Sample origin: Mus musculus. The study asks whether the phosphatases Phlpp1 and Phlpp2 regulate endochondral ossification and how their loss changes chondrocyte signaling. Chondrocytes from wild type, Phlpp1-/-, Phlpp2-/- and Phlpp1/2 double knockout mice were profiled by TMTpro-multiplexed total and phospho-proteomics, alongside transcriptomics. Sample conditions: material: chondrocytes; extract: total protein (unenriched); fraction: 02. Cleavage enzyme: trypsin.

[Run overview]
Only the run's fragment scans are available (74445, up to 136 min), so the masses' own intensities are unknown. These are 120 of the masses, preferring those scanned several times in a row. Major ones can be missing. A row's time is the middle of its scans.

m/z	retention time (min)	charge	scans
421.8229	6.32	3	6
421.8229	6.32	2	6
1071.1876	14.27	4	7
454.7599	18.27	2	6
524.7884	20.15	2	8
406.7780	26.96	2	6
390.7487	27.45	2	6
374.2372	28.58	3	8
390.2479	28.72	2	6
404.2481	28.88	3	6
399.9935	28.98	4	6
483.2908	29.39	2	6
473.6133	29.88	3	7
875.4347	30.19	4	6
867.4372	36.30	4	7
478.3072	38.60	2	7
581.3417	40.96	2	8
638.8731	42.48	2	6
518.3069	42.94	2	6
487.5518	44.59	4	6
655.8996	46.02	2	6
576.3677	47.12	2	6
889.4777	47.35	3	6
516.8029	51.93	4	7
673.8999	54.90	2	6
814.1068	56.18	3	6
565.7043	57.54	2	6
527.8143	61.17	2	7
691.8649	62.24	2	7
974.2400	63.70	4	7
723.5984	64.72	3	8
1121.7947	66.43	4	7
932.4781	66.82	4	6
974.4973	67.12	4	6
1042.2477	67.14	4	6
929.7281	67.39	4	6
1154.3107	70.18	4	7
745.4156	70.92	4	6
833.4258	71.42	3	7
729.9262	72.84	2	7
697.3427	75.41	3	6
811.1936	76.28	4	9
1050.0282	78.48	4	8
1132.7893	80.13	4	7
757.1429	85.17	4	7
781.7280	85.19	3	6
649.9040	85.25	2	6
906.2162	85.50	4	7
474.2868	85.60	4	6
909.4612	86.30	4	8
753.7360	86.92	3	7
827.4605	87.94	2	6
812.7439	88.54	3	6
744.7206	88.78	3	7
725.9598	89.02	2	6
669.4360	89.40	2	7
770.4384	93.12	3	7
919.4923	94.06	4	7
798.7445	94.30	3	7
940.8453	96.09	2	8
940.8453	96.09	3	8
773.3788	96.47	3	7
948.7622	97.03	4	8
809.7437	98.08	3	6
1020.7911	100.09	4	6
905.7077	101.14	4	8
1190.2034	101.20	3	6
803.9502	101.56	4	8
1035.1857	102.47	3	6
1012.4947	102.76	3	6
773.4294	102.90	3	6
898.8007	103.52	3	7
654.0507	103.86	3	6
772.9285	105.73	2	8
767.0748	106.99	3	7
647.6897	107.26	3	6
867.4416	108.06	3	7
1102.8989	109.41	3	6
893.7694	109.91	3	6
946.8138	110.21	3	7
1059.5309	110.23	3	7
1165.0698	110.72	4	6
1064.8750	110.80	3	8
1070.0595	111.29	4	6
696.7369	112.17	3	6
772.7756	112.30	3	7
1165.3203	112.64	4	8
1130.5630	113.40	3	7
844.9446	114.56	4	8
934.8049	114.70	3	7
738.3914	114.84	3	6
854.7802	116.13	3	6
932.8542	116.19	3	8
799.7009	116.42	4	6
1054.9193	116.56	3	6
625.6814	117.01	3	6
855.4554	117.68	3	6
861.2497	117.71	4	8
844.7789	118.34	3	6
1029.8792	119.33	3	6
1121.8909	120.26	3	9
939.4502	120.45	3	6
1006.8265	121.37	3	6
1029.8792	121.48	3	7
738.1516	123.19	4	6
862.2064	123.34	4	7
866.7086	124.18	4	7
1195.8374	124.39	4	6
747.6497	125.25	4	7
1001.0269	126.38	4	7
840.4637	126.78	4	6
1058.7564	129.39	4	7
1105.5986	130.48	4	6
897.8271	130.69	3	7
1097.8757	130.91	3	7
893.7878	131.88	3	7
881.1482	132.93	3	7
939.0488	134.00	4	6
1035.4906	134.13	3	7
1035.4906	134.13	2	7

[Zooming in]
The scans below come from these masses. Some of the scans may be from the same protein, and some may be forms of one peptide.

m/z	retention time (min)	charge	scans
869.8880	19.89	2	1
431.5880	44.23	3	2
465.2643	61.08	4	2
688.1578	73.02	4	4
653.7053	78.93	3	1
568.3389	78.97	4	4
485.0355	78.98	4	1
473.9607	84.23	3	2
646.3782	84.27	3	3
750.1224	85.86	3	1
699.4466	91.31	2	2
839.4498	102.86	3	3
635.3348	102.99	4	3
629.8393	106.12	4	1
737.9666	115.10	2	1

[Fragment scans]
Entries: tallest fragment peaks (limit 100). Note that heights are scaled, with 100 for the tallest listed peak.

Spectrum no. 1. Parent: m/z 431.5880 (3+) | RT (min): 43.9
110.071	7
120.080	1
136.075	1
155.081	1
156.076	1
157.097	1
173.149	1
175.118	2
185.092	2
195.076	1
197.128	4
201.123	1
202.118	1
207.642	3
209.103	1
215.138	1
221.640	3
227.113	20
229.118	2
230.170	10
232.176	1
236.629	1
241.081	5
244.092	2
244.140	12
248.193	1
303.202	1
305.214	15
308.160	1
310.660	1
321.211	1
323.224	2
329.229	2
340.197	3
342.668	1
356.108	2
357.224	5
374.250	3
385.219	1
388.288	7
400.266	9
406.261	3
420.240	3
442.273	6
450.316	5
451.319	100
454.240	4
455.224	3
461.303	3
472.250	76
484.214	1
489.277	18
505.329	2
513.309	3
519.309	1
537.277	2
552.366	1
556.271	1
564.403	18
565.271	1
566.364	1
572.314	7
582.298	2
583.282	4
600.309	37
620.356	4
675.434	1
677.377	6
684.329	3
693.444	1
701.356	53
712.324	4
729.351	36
Candidates, best first:
1. SRLDQELK[TMTpro]	firm, 99%
From: Small ribosomal subunit protein uS4 (Rps9, Q6ZWN5)
Identified fragments:
mz,ion
451.319,y1
564.403,y2
693.444,y3
244.140,b2
357.224,b3
472.250,b4
236.629,b4 2+
600.309,b5
729.351,b6
675.434,y3-H2O
227.113,b2-NH3
340.197,b3-NH3
454.240,b4-H2O
455.224,b4-NH3
582.298,b5-H2O
583.282,b5-NH3
712.324,b6-NH3
329.229,a3
572.314,a5
701.356,a6
201.123,internal LD-CO
229.118,internal LD
244.092,internal DQ
385.219,internal RLD
305.214,tag ion

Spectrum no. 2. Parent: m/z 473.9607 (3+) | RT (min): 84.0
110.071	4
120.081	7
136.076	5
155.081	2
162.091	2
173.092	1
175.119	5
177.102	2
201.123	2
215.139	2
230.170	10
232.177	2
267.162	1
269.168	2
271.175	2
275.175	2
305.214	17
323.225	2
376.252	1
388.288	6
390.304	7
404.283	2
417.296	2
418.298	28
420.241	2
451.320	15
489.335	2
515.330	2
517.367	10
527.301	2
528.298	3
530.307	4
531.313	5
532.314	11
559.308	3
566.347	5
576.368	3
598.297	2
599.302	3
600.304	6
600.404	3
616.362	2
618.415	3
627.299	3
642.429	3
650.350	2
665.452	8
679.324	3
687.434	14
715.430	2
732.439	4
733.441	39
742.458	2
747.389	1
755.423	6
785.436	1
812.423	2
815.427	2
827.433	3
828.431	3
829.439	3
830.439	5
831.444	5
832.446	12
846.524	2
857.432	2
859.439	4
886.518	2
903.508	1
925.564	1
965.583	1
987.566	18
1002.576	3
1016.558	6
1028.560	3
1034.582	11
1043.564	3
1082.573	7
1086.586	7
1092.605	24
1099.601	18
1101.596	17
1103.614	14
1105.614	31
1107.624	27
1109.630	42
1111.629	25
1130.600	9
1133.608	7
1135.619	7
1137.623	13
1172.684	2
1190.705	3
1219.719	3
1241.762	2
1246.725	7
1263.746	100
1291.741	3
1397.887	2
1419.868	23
Candidates, best first:
1. [TMTpro]-LVTDLTK[TMTpro] with a sodium ion in place of a proton (+21.982 Da); the site is not settled	tentative, 40%
From: Albumin (ALB, P02769, Bos taurus), a common contaminant, if the peptide is right
Identified fragments:
mz,ion
451.320,y1
665.452,y3
903.508,y5
1002.576,y6
418.298,b1
517.367,b2
618.415,b3
755.423,b4
785.436,y4-NH3
600.404,b3-H2O
390.304,a1
1419.868,precursor
305.214,tag ion

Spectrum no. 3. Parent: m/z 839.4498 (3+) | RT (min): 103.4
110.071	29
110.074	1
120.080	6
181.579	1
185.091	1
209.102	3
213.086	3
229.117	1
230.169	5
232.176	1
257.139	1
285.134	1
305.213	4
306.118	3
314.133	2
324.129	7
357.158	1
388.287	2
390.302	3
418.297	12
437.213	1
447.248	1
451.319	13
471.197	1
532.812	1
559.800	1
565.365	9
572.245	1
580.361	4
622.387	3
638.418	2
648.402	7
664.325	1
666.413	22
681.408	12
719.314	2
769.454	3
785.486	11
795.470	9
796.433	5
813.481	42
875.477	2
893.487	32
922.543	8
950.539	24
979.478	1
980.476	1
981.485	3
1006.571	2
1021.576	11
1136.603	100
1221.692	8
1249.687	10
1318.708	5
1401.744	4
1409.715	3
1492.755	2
Candidates, best first:
1. [TMTpro]-LFTFHADIC[Carbamidomethyl]TLPDTEK[TMTpro]	firm, 99%
From: Albumin (ALB, P02769, Bos taurus), a common contaminant
Identified fragments:
mz,ion
451.319,y1
580.361,y2
681.408,y3
796.433,y4
893.487,y5
447.248,y5 2+
1006.571,y6
418.297,b1
565.365,b2
666.413,b3
813.481,b4
950.539,b5
1021.576,b6
1136.603,b7
1249.687,b8
1409.715,b9
875.477,y5-H2O
648.402,b3-H2O
795.470,b4-H2O
559.800,b7-H2O 2+
1492.755,b10-H2O
390.302,a1
638.418,a3
785.486,a4
922.543,a5
1221.692,a8
185.091,internal PD-CO
209.102,internal HA
213.086,internal PD
229.117,internal DI
257.139,internal FH-CO
285.134,internal FH
314.133,internal PDT
324.129,internal HAD
437.213,internal HADI
471.197,internal FHAD
110.071,Imm-H
120.080,Imm-F
305.213,tag ion

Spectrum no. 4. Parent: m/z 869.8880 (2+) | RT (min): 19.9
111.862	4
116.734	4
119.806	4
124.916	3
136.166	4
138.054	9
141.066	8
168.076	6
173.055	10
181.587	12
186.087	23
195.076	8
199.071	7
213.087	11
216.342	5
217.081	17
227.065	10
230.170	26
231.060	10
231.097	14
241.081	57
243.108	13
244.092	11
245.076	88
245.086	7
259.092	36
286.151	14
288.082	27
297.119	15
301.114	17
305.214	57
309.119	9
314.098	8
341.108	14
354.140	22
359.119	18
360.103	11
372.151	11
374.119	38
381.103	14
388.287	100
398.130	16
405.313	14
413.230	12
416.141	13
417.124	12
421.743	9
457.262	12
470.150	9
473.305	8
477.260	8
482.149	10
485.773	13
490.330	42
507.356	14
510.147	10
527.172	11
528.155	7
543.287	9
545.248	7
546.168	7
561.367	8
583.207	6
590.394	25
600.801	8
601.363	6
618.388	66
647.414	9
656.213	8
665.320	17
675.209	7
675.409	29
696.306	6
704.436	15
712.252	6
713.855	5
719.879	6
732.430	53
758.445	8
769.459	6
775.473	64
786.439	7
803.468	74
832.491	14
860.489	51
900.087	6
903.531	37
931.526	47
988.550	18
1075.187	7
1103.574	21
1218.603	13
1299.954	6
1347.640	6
Candidates, best first:
1. K[TMTpro]GQGGAGAGDDEEED	good, 95%
From: Small ribosomal subunit protein uS4 (Rps9, Q6ZWN5)
Identified fragments:
mz,ion
490.330,b2
618.388,b3
675.409,b4
732.430,b5
803.468,b6
860.489,b7
931.526,b8
988.550,b9
1103.574,b10
1218.603,b11
1347.640,b12
245.076,y2-H2O
374.119,y3-H2O
473.305,b2-NH3
601.363,b3-NH3
786.439,b6-NH3
421.743,b7-H2O 2+
457.262,b8-H2O 2+
485.773,b9-H2O 2+
543.287,b10-H2O 2+
600.801,b11-H2O 2+
665.320,b12-H2O 2+
405.313,a1
590.394,a3
647.414,a4
704.436,a5
775.473,a6
832.491,a7
903.531,a8
186.087,internal GGA
243.108,internal GQG
244.092,internal AGD
288.082,internal GDD
301.114,internal GAGD
359.119,internal AGDD
360.103,internal DDE
417.124,internal GDDE
305.214,tag ion

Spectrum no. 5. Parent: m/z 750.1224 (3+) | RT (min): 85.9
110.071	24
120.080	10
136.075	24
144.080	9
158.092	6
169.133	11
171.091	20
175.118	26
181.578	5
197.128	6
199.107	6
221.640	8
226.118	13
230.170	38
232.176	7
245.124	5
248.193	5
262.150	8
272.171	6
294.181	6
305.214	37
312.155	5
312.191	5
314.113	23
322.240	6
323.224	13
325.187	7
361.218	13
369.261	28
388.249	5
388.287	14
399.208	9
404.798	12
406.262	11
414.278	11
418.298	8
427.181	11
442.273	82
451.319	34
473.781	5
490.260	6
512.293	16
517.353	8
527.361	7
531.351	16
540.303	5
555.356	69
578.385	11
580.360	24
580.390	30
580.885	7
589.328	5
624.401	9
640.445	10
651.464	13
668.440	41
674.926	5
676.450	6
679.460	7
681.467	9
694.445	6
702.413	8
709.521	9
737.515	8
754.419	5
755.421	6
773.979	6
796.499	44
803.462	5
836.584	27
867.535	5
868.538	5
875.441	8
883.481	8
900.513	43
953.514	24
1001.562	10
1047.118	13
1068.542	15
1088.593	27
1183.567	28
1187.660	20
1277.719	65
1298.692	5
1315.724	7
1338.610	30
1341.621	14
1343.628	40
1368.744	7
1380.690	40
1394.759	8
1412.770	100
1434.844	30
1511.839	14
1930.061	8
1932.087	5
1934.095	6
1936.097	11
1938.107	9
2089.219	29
Candidates, best first:
1. [TMTpro]-K[TMTpro]VPQVSTPTLVEVSR	firm, 99%
From: Albumin (ALB, P02769, Bos taurus), a common contaminant
Identified fragments:
mz,ion
175.118,y1
262.150,y2
361.218,y3
490.260,y4
589.328,y5
702.413,y6
803.462,y7
900.513,y8
1001.562,y9
1088.593,y10
1187.660,y11
1315.724,y12
1412.770,y13
1511.839,y14
737.515,b1
369.261,b1 2+
836.584,b2
531.351,b4 2+
580.885,b5 2+
624.401,b6 2+
674.926,b7 2+
773.979,b9 2+
158.092,y1-NH3
245.124,y2-NH3
883.481,y8-NH3
1298.692,y12-NH3
1394.759,y13-H2O
709.521,a1
294.181,internal PTL-H2O
312.191,internal PTL
325.187,internal VPQ
540.303,internal PTLVE
305.214,tag ion
Further peaks fit a co-eluting peptide: [TMTpro]-HLLQAPVDDAQEILHSR, 3+, precursor 749.41. Ions: y3 399.208, y4 512.293, b2 555.356, b3 668.440, y6 754.419, b4 796.499, b5 867.535, y8 953.514, y9 1068.542, y10 1183.567

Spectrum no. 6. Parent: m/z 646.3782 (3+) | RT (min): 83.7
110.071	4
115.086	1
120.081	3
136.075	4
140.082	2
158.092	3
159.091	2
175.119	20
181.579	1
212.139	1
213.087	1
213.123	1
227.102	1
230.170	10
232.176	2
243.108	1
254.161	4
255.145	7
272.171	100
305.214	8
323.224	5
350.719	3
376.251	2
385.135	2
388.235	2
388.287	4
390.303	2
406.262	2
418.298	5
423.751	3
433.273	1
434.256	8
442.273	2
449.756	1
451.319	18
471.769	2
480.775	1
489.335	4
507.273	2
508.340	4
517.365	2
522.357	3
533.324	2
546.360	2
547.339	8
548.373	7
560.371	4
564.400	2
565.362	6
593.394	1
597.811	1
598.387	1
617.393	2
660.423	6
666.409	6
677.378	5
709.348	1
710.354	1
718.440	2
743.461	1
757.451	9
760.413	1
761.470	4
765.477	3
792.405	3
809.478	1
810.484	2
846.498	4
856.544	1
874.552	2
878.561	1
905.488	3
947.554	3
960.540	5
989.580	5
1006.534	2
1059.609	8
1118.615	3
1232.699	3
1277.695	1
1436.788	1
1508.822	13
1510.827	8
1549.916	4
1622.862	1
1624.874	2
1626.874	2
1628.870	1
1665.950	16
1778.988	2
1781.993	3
Candidates, best first:
1. [TMTpro]-ELLTLDEK[TMTpro]DPR	firm, 99%
From: Small ribosomal subunit protein uS4 (Rps9, Q6ZWN5)
Identified fragments:
mz,ion
175.119,y1
272.171,y2
1277.695,y8
434.256,b1
547.339,b2
660.423,b3
761.470,b4
874.552,b5
989.580,b6
1118.615,b7
1665.950,b9
158.092,y1-NH3
254.161,y2-H2O
255.145,y2-NH3
743.461,b4-H2O
856.544,b5-H2O
406.262,a1
213.087,internal DP
677.378,internal DEK[TMTpro]
792.405,internal DEK[TMTpro]D
305.214,tag ion

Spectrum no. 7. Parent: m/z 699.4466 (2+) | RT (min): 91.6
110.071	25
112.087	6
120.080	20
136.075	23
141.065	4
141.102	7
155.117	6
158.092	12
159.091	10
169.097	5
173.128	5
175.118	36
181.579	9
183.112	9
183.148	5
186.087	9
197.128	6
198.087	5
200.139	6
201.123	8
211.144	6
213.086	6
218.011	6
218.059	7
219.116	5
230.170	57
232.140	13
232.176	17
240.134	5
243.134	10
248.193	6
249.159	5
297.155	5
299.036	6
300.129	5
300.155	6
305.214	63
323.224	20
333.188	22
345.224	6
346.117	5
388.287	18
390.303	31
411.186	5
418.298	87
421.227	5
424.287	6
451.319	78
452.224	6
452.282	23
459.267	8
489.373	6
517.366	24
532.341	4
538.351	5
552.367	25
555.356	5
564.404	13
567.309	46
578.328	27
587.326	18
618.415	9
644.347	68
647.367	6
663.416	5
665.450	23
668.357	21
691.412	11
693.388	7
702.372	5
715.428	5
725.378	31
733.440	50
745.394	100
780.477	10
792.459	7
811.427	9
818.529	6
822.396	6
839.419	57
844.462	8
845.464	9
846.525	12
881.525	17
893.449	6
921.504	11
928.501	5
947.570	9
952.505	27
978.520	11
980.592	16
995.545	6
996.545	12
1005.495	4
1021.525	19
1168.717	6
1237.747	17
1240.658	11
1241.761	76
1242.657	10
Candidates, best first:
1. [TMTpro]-LVTDLTK[TMTpro]	firm, 99%
From: Albumin (ALB, P02769, Bos taurus), a common contaminant
Identified fragments:
mz,ion
451.319,y1
552.367,y2
665.450,y3
780.477,y4
881.525,y5
980.592,y6
418.298,b1
517.366,b2
618.415,b3
733.440,b4
846.525,b5
947.570,b6
715.428,b4-H2O
390.303,a1
489.373,a2
818.529,a5
305.214,tag ion

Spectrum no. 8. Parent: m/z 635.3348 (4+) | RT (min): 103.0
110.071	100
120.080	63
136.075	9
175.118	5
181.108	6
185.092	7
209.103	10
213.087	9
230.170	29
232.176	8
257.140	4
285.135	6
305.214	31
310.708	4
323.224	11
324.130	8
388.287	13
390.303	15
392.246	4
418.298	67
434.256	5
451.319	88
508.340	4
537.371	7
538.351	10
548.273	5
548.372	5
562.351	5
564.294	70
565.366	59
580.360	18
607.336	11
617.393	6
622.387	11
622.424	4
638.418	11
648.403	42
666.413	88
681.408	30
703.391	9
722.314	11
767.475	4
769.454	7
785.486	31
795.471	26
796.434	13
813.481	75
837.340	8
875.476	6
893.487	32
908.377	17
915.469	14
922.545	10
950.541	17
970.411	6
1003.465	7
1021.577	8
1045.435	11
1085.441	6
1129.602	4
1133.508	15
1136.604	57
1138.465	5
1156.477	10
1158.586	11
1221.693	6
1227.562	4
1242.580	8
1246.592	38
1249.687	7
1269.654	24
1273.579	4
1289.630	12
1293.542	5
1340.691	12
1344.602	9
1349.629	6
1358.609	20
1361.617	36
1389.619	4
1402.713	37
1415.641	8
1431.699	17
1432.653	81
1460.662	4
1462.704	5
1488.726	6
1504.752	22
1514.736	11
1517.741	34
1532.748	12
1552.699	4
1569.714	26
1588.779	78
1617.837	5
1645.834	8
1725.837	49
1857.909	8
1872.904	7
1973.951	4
Candidates, best first: unassigned

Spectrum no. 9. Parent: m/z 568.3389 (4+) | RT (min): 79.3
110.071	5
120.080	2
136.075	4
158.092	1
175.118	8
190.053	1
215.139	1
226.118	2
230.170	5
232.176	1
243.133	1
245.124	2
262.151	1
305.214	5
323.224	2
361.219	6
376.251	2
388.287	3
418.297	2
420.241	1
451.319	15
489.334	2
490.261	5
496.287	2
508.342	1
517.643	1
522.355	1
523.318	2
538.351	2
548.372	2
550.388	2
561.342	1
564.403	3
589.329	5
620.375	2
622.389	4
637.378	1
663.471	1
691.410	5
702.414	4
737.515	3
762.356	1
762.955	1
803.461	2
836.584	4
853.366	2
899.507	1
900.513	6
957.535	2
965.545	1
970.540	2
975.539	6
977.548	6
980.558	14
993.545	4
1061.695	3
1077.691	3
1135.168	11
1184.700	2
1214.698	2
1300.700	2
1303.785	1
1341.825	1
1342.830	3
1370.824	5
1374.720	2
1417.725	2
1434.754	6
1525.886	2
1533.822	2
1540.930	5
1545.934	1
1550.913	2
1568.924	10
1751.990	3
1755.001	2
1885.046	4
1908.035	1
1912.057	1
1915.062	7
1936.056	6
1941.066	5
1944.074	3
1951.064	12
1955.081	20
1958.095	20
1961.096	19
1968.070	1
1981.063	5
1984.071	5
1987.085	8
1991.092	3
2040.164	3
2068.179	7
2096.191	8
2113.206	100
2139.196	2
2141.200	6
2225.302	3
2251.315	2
Candidates, best first: unidentified

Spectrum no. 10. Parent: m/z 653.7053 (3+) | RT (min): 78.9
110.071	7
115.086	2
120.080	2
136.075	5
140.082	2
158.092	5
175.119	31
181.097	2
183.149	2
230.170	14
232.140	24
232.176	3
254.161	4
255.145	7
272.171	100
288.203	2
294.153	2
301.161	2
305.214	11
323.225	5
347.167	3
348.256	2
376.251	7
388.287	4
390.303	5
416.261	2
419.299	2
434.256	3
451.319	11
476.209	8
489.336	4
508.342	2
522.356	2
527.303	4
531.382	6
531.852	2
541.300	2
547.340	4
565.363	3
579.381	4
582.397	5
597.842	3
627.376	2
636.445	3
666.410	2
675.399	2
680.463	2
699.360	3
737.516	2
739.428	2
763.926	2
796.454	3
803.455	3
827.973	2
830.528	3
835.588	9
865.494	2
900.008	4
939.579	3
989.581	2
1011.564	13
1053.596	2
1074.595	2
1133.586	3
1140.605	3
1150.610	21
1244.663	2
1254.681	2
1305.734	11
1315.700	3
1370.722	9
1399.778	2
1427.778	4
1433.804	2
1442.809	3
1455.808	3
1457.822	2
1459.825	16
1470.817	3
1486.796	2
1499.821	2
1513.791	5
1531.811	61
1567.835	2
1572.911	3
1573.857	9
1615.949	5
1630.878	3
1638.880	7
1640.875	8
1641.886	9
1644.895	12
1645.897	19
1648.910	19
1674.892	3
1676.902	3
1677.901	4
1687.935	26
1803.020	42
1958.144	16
Against scan 6, this peptide measures about 21.98 Da heavier. Recurring here: scan 6's b1, b2, y1 and y2. Shifted by that mass: that scan's b6 to 1011.564, b7 to 1140.605, b9 to 1687.935.
Candidates, best first:
1. [TMTpro]-ELLTLDEK[TMTpro]DPR with a sodium ion in place of a proton (+21.982 Da); the site is not settled	good, 90%
From: Small ribosomal subunit protein uS4 (Rps9, Q6ZWN5)
Identified fragments:
mz,ion
175.119,y1
272.171,y2
434.256,b1
547.340,b2
1011.564,b6
1140.605,b7
1572.911,b8
1687.935,b9
158.092,y1-NH3
254.161,y2-H2O
255.145,y2-NH3
699.360,internal D[Cation:Na]EK[TMTpro]
305.214,tag ion

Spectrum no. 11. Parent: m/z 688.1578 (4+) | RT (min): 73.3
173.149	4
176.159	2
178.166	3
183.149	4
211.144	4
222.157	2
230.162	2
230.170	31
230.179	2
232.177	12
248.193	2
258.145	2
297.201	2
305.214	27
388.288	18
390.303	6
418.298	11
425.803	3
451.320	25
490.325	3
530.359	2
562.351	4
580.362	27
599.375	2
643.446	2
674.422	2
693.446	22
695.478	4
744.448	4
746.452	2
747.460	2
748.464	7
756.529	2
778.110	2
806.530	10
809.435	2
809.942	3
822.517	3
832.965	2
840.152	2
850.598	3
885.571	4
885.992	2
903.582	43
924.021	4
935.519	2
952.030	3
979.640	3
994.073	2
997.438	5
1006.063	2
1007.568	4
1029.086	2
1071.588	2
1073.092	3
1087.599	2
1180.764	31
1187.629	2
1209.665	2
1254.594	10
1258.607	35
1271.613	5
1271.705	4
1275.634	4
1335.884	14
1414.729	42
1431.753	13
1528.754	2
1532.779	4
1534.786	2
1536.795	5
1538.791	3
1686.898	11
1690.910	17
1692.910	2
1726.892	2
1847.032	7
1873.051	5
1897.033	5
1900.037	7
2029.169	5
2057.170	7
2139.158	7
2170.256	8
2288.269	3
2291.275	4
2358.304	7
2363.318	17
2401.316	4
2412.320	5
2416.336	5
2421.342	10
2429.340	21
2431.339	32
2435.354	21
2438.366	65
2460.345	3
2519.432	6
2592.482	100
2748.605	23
Candidates, best first:
1. [TMTpro]-LK[TMTpro]EC[Carbamidomethyl]C[Carbamidomethyl]DK[TMTpro]PLLEK[TMTpro]	firm, 99%
From: Albumin (ALB, P02769, Bos taurus), a common contaminant
Identified fragments:
mz,ion
451.320,y1
580.362,y2
693.446,y3
806.530,y4
903.582,y5
1335.884,y6
885.992,y9 2+
778.110,y11 3+
418.298,b1
850.598,b2
425.803,b2 2+
979.640,b3
490.325,b3 2+
1414.729,b6
1847.032,b7
924.021,b7 2+
2057.170,b9
1029.086,b9 2+
2170.256,b10
562.351,y2-H2O
885.571,y5-H2O
390.303,a1
2029.169,a9
643.446,internal K[TMTpro]PL
756.529,internal K[TMTpro]PLL
305.214,tag ion

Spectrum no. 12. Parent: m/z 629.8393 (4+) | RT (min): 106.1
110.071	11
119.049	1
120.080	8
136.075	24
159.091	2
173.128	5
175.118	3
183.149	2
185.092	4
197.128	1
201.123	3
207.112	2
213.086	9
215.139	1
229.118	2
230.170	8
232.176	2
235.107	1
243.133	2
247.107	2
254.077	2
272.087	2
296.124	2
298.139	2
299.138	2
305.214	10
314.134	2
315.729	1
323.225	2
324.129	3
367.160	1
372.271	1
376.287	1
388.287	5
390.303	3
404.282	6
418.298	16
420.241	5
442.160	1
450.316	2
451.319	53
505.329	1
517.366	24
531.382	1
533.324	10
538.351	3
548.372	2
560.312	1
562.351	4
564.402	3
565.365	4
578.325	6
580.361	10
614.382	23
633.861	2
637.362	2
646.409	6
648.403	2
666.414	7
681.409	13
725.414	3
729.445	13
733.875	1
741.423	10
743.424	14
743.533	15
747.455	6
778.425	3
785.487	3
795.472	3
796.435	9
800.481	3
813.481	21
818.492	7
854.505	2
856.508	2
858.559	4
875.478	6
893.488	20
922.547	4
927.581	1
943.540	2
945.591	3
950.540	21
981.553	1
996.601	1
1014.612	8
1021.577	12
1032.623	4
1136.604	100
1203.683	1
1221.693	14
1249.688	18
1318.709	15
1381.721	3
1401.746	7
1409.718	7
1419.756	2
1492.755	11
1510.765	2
The same neutral mass as scan 3, in a different charge state, but 3 min later. Recurring here: that scan's b7, b8, b9, y1, y2, y3, y4 and y5.
Candidates, best first:
1. [TMTpro]-LFTFHADIC[Carbamidomethyl]TLPDTEK[TMTpro]	firm, 99%
From: Albumin (ALB, P02769, Bos taurus), a common contaminant
Identified fragments:
mz,ion
451.319,y1
580.361,y2
681.409,y3
796.435,y4
893.488,y5
418.298,b1
565.365,b2
666.414,b3
813.481,b4
950.540,b5
1021.577,b6
1136.604,b7
1249.688,b8
1409.718,b9
1510.765,b10
562.351,y2-H2O
778.425,y4-H2O
875.478,y5-H2O
648.403,b3-H2O
795.472,b4-H2O
1492.755,b10-H2O
390.303,a1
785.487,a4
922.547,a5
1221.693,a8
1381.721,a9
185.092,internal PD-CO
197.128,internal TL-H2O
201.123,internal DI-CO
213.086,internal PD
215.139,internal TL
229.118,internal DI
296.124,internal PDT-H2O
314.134,internal PDT
324.129,internal HAD
110.071,Imm-H
120.080,Imm-F
305.214,tag ion

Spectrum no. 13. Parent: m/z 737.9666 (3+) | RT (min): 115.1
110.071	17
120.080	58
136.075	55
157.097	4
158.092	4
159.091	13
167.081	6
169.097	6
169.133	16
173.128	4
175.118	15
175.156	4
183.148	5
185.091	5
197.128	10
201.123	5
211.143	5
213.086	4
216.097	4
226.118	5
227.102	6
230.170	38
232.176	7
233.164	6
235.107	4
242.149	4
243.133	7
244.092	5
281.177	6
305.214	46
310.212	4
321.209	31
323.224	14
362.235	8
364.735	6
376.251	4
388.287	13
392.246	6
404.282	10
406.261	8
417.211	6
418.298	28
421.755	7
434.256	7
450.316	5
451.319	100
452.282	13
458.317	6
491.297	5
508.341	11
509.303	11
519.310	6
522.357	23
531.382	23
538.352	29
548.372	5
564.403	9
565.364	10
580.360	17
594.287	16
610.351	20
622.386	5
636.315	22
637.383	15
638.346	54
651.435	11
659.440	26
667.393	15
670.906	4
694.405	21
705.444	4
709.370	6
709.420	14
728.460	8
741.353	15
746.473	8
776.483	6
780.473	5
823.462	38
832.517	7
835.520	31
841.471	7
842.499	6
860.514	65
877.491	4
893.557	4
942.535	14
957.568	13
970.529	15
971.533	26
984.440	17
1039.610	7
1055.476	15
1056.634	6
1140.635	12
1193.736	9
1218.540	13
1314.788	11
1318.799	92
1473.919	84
Candidates, best first: unidentified
Seems to contain ions of: [TMTpro]-FLGSGGFIGYAPSLSK[TMTpro], 3+, precursor 737.09. Ions: y1 451.319, y2 538.352, b2 565.364, b3 622.386, y3 651.435, b4 709.420, b6 823.462, y5 835.520, b7 970.529, b9 1140.635

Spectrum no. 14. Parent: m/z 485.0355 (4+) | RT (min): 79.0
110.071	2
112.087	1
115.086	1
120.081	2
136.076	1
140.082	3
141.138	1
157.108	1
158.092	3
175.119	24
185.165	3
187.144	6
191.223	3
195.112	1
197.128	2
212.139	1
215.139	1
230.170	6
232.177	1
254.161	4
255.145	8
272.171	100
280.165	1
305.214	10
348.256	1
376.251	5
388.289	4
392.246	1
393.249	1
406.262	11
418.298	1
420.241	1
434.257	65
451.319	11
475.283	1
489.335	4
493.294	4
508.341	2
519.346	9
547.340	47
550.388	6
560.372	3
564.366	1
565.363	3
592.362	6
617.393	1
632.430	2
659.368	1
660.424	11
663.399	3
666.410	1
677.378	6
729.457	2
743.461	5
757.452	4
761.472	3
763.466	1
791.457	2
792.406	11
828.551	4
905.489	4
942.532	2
Same neutral mass as scan 6, in a different charge state, but 5 min earlier. Shared peaks include scan 6's b1, b2, b3, b4, y1 and y2.
Candidates, best first:
1. [TMTpro]-ELLTLDEK[TMTpro]DPR	firm, 99%
From: Small ribosomal subunit protein uS4 (Rps9, Q6ZWN5)
Identified fragments:
mz,ion
175.119,y1
272.171,y2
434.257,b1
547.340,b2
660.424,b3
761.472,b4
157.108,y1-H2O
158.092,y1-NH3
254.161,y2-H2O
255.145,y2-NH3
743.461,b4-H2O
406.262,a1
519.346,a2
632.430,a3
187.144,internal LT-CO
197.128,internal LT-H2O
215.139,internal LT
659.368,internal DEK[TMTpro]-H2O
677.378,internal DEK[TMTpro]
792.406,internal DEK[TMTpro]D
112.087,Imm-R-NH3
305.214,tag ion

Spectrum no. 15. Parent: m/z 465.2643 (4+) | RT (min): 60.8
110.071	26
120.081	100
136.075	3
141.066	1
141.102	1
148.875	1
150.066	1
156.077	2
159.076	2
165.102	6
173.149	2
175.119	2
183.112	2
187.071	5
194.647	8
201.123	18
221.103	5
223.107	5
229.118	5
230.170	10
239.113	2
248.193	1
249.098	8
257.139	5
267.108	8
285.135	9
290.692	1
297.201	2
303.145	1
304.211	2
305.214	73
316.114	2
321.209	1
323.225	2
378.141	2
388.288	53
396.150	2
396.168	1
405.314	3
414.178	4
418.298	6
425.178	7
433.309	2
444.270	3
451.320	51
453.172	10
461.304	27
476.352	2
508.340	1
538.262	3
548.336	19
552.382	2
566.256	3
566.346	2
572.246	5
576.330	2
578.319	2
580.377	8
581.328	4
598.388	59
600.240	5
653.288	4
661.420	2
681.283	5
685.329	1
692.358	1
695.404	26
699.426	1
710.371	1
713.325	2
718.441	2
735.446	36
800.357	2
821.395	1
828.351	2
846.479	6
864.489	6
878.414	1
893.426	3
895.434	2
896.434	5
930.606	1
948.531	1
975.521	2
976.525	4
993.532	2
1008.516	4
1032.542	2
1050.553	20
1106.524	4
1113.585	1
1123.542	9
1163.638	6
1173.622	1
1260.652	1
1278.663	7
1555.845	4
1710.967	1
Candidates, best first:
1. FK[TMTpro]DLGEEHFK[TMTpro]	firm, 99%
From: Albumin (ALB, P02769, Bos taurus), a common contaminant
Identified fragments:
mz,ion
451.320,y1
598.388,y2
735.446,y3
864.489,y4
993.532,y5
1050.553,y6
1163.638,y7
1278.663,y8
1710.967,y9
580.377,b2
290.692,b2 2+
695.404,b3
1260.652,b8
433.309,y1-H2O
846.479,y4-H2O
975.521,y5-H2O
1032.542,y6-H2O
552.382,a2
159.076,internal GE-CO
187.071,internal GE
201.123,internal DL-CO
229.118,internal DL
239.113,internal EH-CO
249.098,internal EH-H2O
257.139,internal HF-CO
267.108,internal EH
285.135,internal HF
316.114,internal GEE
378.141,internal EEH-H2O
396.150,internal EEH
396.168,internal EHF-H2O
414.178,internal EHF
453.172,internal GEEH
548.336,internal K[TMTpro]D
661.420,internal K[TMTpro]DL
718.441,internal K[TMTpro]DLG
110.071,Imm-H
120.081,Imm-F
305.214,tag ion

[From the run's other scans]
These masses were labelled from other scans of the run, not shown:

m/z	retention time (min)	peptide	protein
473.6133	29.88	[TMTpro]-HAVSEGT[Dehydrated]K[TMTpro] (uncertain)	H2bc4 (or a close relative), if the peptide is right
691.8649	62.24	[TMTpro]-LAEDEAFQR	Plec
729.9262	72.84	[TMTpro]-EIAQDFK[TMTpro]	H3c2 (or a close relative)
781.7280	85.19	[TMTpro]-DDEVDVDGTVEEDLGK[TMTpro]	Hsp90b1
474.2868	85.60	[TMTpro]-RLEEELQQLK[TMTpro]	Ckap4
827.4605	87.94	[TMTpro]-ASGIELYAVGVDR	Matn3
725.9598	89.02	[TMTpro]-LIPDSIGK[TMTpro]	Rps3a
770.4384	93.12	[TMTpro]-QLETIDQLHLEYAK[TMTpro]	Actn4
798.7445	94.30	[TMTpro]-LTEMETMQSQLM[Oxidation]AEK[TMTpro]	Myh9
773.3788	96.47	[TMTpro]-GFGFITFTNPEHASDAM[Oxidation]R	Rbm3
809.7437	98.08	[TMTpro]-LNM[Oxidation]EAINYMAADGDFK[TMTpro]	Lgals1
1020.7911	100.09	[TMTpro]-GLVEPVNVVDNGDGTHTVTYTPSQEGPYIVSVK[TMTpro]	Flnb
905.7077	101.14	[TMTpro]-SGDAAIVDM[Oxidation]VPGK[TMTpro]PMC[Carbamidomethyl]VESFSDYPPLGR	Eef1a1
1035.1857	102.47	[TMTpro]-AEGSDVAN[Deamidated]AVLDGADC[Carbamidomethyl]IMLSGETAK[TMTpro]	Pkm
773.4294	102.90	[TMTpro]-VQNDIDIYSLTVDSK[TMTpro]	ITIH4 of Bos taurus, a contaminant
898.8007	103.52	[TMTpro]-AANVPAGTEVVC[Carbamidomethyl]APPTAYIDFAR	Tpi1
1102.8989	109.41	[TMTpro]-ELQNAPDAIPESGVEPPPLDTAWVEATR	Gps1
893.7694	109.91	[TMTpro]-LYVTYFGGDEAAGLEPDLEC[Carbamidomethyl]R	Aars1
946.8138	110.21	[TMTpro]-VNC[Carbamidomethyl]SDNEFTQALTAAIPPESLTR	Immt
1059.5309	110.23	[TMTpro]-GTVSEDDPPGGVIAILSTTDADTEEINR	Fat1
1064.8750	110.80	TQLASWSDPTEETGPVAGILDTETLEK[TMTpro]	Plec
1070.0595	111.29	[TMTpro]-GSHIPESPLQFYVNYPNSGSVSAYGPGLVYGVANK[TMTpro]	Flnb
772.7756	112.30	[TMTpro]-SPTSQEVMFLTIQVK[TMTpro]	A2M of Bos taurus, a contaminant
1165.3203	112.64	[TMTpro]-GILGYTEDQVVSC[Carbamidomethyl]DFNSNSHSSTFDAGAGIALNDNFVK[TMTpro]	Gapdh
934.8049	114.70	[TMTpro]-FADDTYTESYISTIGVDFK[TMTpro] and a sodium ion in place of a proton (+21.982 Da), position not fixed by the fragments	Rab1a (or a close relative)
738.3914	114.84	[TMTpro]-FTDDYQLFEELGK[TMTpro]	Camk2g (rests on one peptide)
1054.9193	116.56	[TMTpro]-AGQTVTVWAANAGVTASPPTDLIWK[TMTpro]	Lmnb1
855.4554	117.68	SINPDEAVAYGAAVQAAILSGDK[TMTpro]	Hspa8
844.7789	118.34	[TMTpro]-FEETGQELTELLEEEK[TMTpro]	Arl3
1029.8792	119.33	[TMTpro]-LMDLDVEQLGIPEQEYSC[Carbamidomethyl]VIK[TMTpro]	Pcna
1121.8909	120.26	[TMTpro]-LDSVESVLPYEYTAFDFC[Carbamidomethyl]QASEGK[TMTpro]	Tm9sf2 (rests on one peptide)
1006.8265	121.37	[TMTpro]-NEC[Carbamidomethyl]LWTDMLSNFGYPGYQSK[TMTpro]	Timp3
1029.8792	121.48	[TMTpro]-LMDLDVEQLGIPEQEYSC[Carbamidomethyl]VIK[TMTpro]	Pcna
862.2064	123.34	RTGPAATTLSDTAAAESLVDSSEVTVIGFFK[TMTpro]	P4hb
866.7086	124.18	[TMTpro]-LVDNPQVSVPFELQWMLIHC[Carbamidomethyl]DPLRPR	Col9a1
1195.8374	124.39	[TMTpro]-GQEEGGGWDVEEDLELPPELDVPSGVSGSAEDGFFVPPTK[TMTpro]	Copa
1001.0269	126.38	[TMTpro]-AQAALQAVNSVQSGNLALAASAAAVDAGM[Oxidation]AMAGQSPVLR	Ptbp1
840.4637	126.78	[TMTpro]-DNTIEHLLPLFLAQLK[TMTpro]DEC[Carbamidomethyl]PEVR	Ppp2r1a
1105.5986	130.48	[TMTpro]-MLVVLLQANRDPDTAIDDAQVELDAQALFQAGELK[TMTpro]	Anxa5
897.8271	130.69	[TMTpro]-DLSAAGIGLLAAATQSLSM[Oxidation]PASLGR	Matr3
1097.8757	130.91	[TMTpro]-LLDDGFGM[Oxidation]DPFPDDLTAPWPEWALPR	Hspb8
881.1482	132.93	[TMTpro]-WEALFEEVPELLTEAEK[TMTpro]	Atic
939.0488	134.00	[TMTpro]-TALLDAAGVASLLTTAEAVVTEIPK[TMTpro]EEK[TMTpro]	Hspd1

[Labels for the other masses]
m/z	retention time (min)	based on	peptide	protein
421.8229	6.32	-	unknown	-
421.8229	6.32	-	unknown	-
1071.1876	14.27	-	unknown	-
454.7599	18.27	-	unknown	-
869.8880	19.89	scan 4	K[TMTpro]GQGGAGAGDDEEED	Rps9
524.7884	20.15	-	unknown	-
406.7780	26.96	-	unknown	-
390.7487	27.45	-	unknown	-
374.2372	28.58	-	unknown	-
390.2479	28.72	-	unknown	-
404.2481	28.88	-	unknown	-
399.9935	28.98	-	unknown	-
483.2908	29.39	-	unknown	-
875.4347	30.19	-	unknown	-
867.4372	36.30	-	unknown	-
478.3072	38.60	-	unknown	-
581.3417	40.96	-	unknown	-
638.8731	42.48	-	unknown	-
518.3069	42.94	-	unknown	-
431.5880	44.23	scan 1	SRLDQELK[TMTpro]	Rps9
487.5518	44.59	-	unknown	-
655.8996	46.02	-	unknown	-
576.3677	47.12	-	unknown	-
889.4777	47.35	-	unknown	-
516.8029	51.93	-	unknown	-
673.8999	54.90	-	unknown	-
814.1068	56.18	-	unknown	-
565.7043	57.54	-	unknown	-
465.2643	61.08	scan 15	FK[TMTpro]DLGEEHFK[TMTpro]	ALB of Bos taurus, a contaminant
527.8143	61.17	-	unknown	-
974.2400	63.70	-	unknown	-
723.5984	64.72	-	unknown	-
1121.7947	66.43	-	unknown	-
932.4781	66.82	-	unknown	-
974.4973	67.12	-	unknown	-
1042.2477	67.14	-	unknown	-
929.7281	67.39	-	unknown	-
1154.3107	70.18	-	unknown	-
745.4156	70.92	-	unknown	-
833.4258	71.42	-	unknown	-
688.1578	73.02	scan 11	[TMTpro]-LK[TMTpro]EC[Carbamidomethyl]C[Carbamidomethyl]DK[TMTpro]PLLEK[TMTpro]	ALB of Bos taurus, a contaminant
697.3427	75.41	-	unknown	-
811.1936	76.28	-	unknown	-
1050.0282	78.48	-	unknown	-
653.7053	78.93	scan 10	[TMTpro]-ELLTLDEK[TMTpro]DPR, carrying a sodium ion in place of a proton (+21.982 Da) at an undetermined site	Rps9
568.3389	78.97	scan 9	unknown	-
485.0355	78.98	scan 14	[TMTpro]-ELLTLDEK[TMTpro]DPR	Rps9
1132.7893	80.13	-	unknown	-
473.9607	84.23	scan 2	[TMTpro]-LVTDLTK[TMTpro], carrying a sodium ion in place of a proton (+21.982 Da) at an undetermined site (only a guess)	ALB of Bos taurus, a contaminant, if the peptide is right
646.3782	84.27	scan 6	[TMTpro]-ELLTLDEK[TMTpro]DPR	Rps9
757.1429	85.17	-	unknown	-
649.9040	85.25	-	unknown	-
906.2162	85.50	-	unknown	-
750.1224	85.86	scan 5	[TMTpro]-K[TMTpro]VPQVSTPTLVEVSR	ALB of Bos taurus, a contaminant
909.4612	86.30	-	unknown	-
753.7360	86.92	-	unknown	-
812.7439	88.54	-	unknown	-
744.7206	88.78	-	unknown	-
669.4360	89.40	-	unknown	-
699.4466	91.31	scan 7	[TMTpro]-LVTDLTK[TMTpro]	ALB of Bos taurus, a contaminant
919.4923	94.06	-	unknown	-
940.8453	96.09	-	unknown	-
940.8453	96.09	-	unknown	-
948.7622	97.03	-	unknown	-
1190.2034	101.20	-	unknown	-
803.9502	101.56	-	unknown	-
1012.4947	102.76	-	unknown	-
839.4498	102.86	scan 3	[TMTpro]-LFTFHADIC[Carbamidomethyl]TLPDTEK[TMTpro]	ALB of Bos taurus, a contaminant
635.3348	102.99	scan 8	unknown	-
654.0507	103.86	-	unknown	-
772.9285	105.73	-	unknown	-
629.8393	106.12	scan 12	[TMTpro]-LFTFHADIC[Carbamidomethyl]TLPDTEK[TMTpro]	ALB of Bos taurus, a contaminant
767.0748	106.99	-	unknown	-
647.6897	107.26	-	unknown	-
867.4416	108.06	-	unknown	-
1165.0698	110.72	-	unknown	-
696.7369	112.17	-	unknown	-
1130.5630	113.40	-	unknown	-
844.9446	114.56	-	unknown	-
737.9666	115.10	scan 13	unknown	-
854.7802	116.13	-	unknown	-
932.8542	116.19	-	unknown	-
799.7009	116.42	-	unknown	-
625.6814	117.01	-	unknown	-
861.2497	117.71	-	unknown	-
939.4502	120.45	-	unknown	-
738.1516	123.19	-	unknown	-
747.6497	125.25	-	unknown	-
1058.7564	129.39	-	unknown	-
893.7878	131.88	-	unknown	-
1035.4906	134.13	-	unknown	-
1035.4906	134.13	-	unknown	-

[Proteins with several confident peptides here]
- Scans 1, 4, 6, 10 and 14: 3 peptides of Small ribosomal subunit protein uS4 (Rps9, Q6ZWN5). These scans cover residues 23-30, 59-69 and 180-194 of its 194 residues.
- Scans 3, 5, 7, 11, 12 and 15: 5 peptides of Albumin (ALB, P02769, Bos taurus), a common contaminant. These scans cover residues 35-44, 257-263, 298-309, 437-451 and 529-544 of its 607 residues. Scan 2 may belong here too.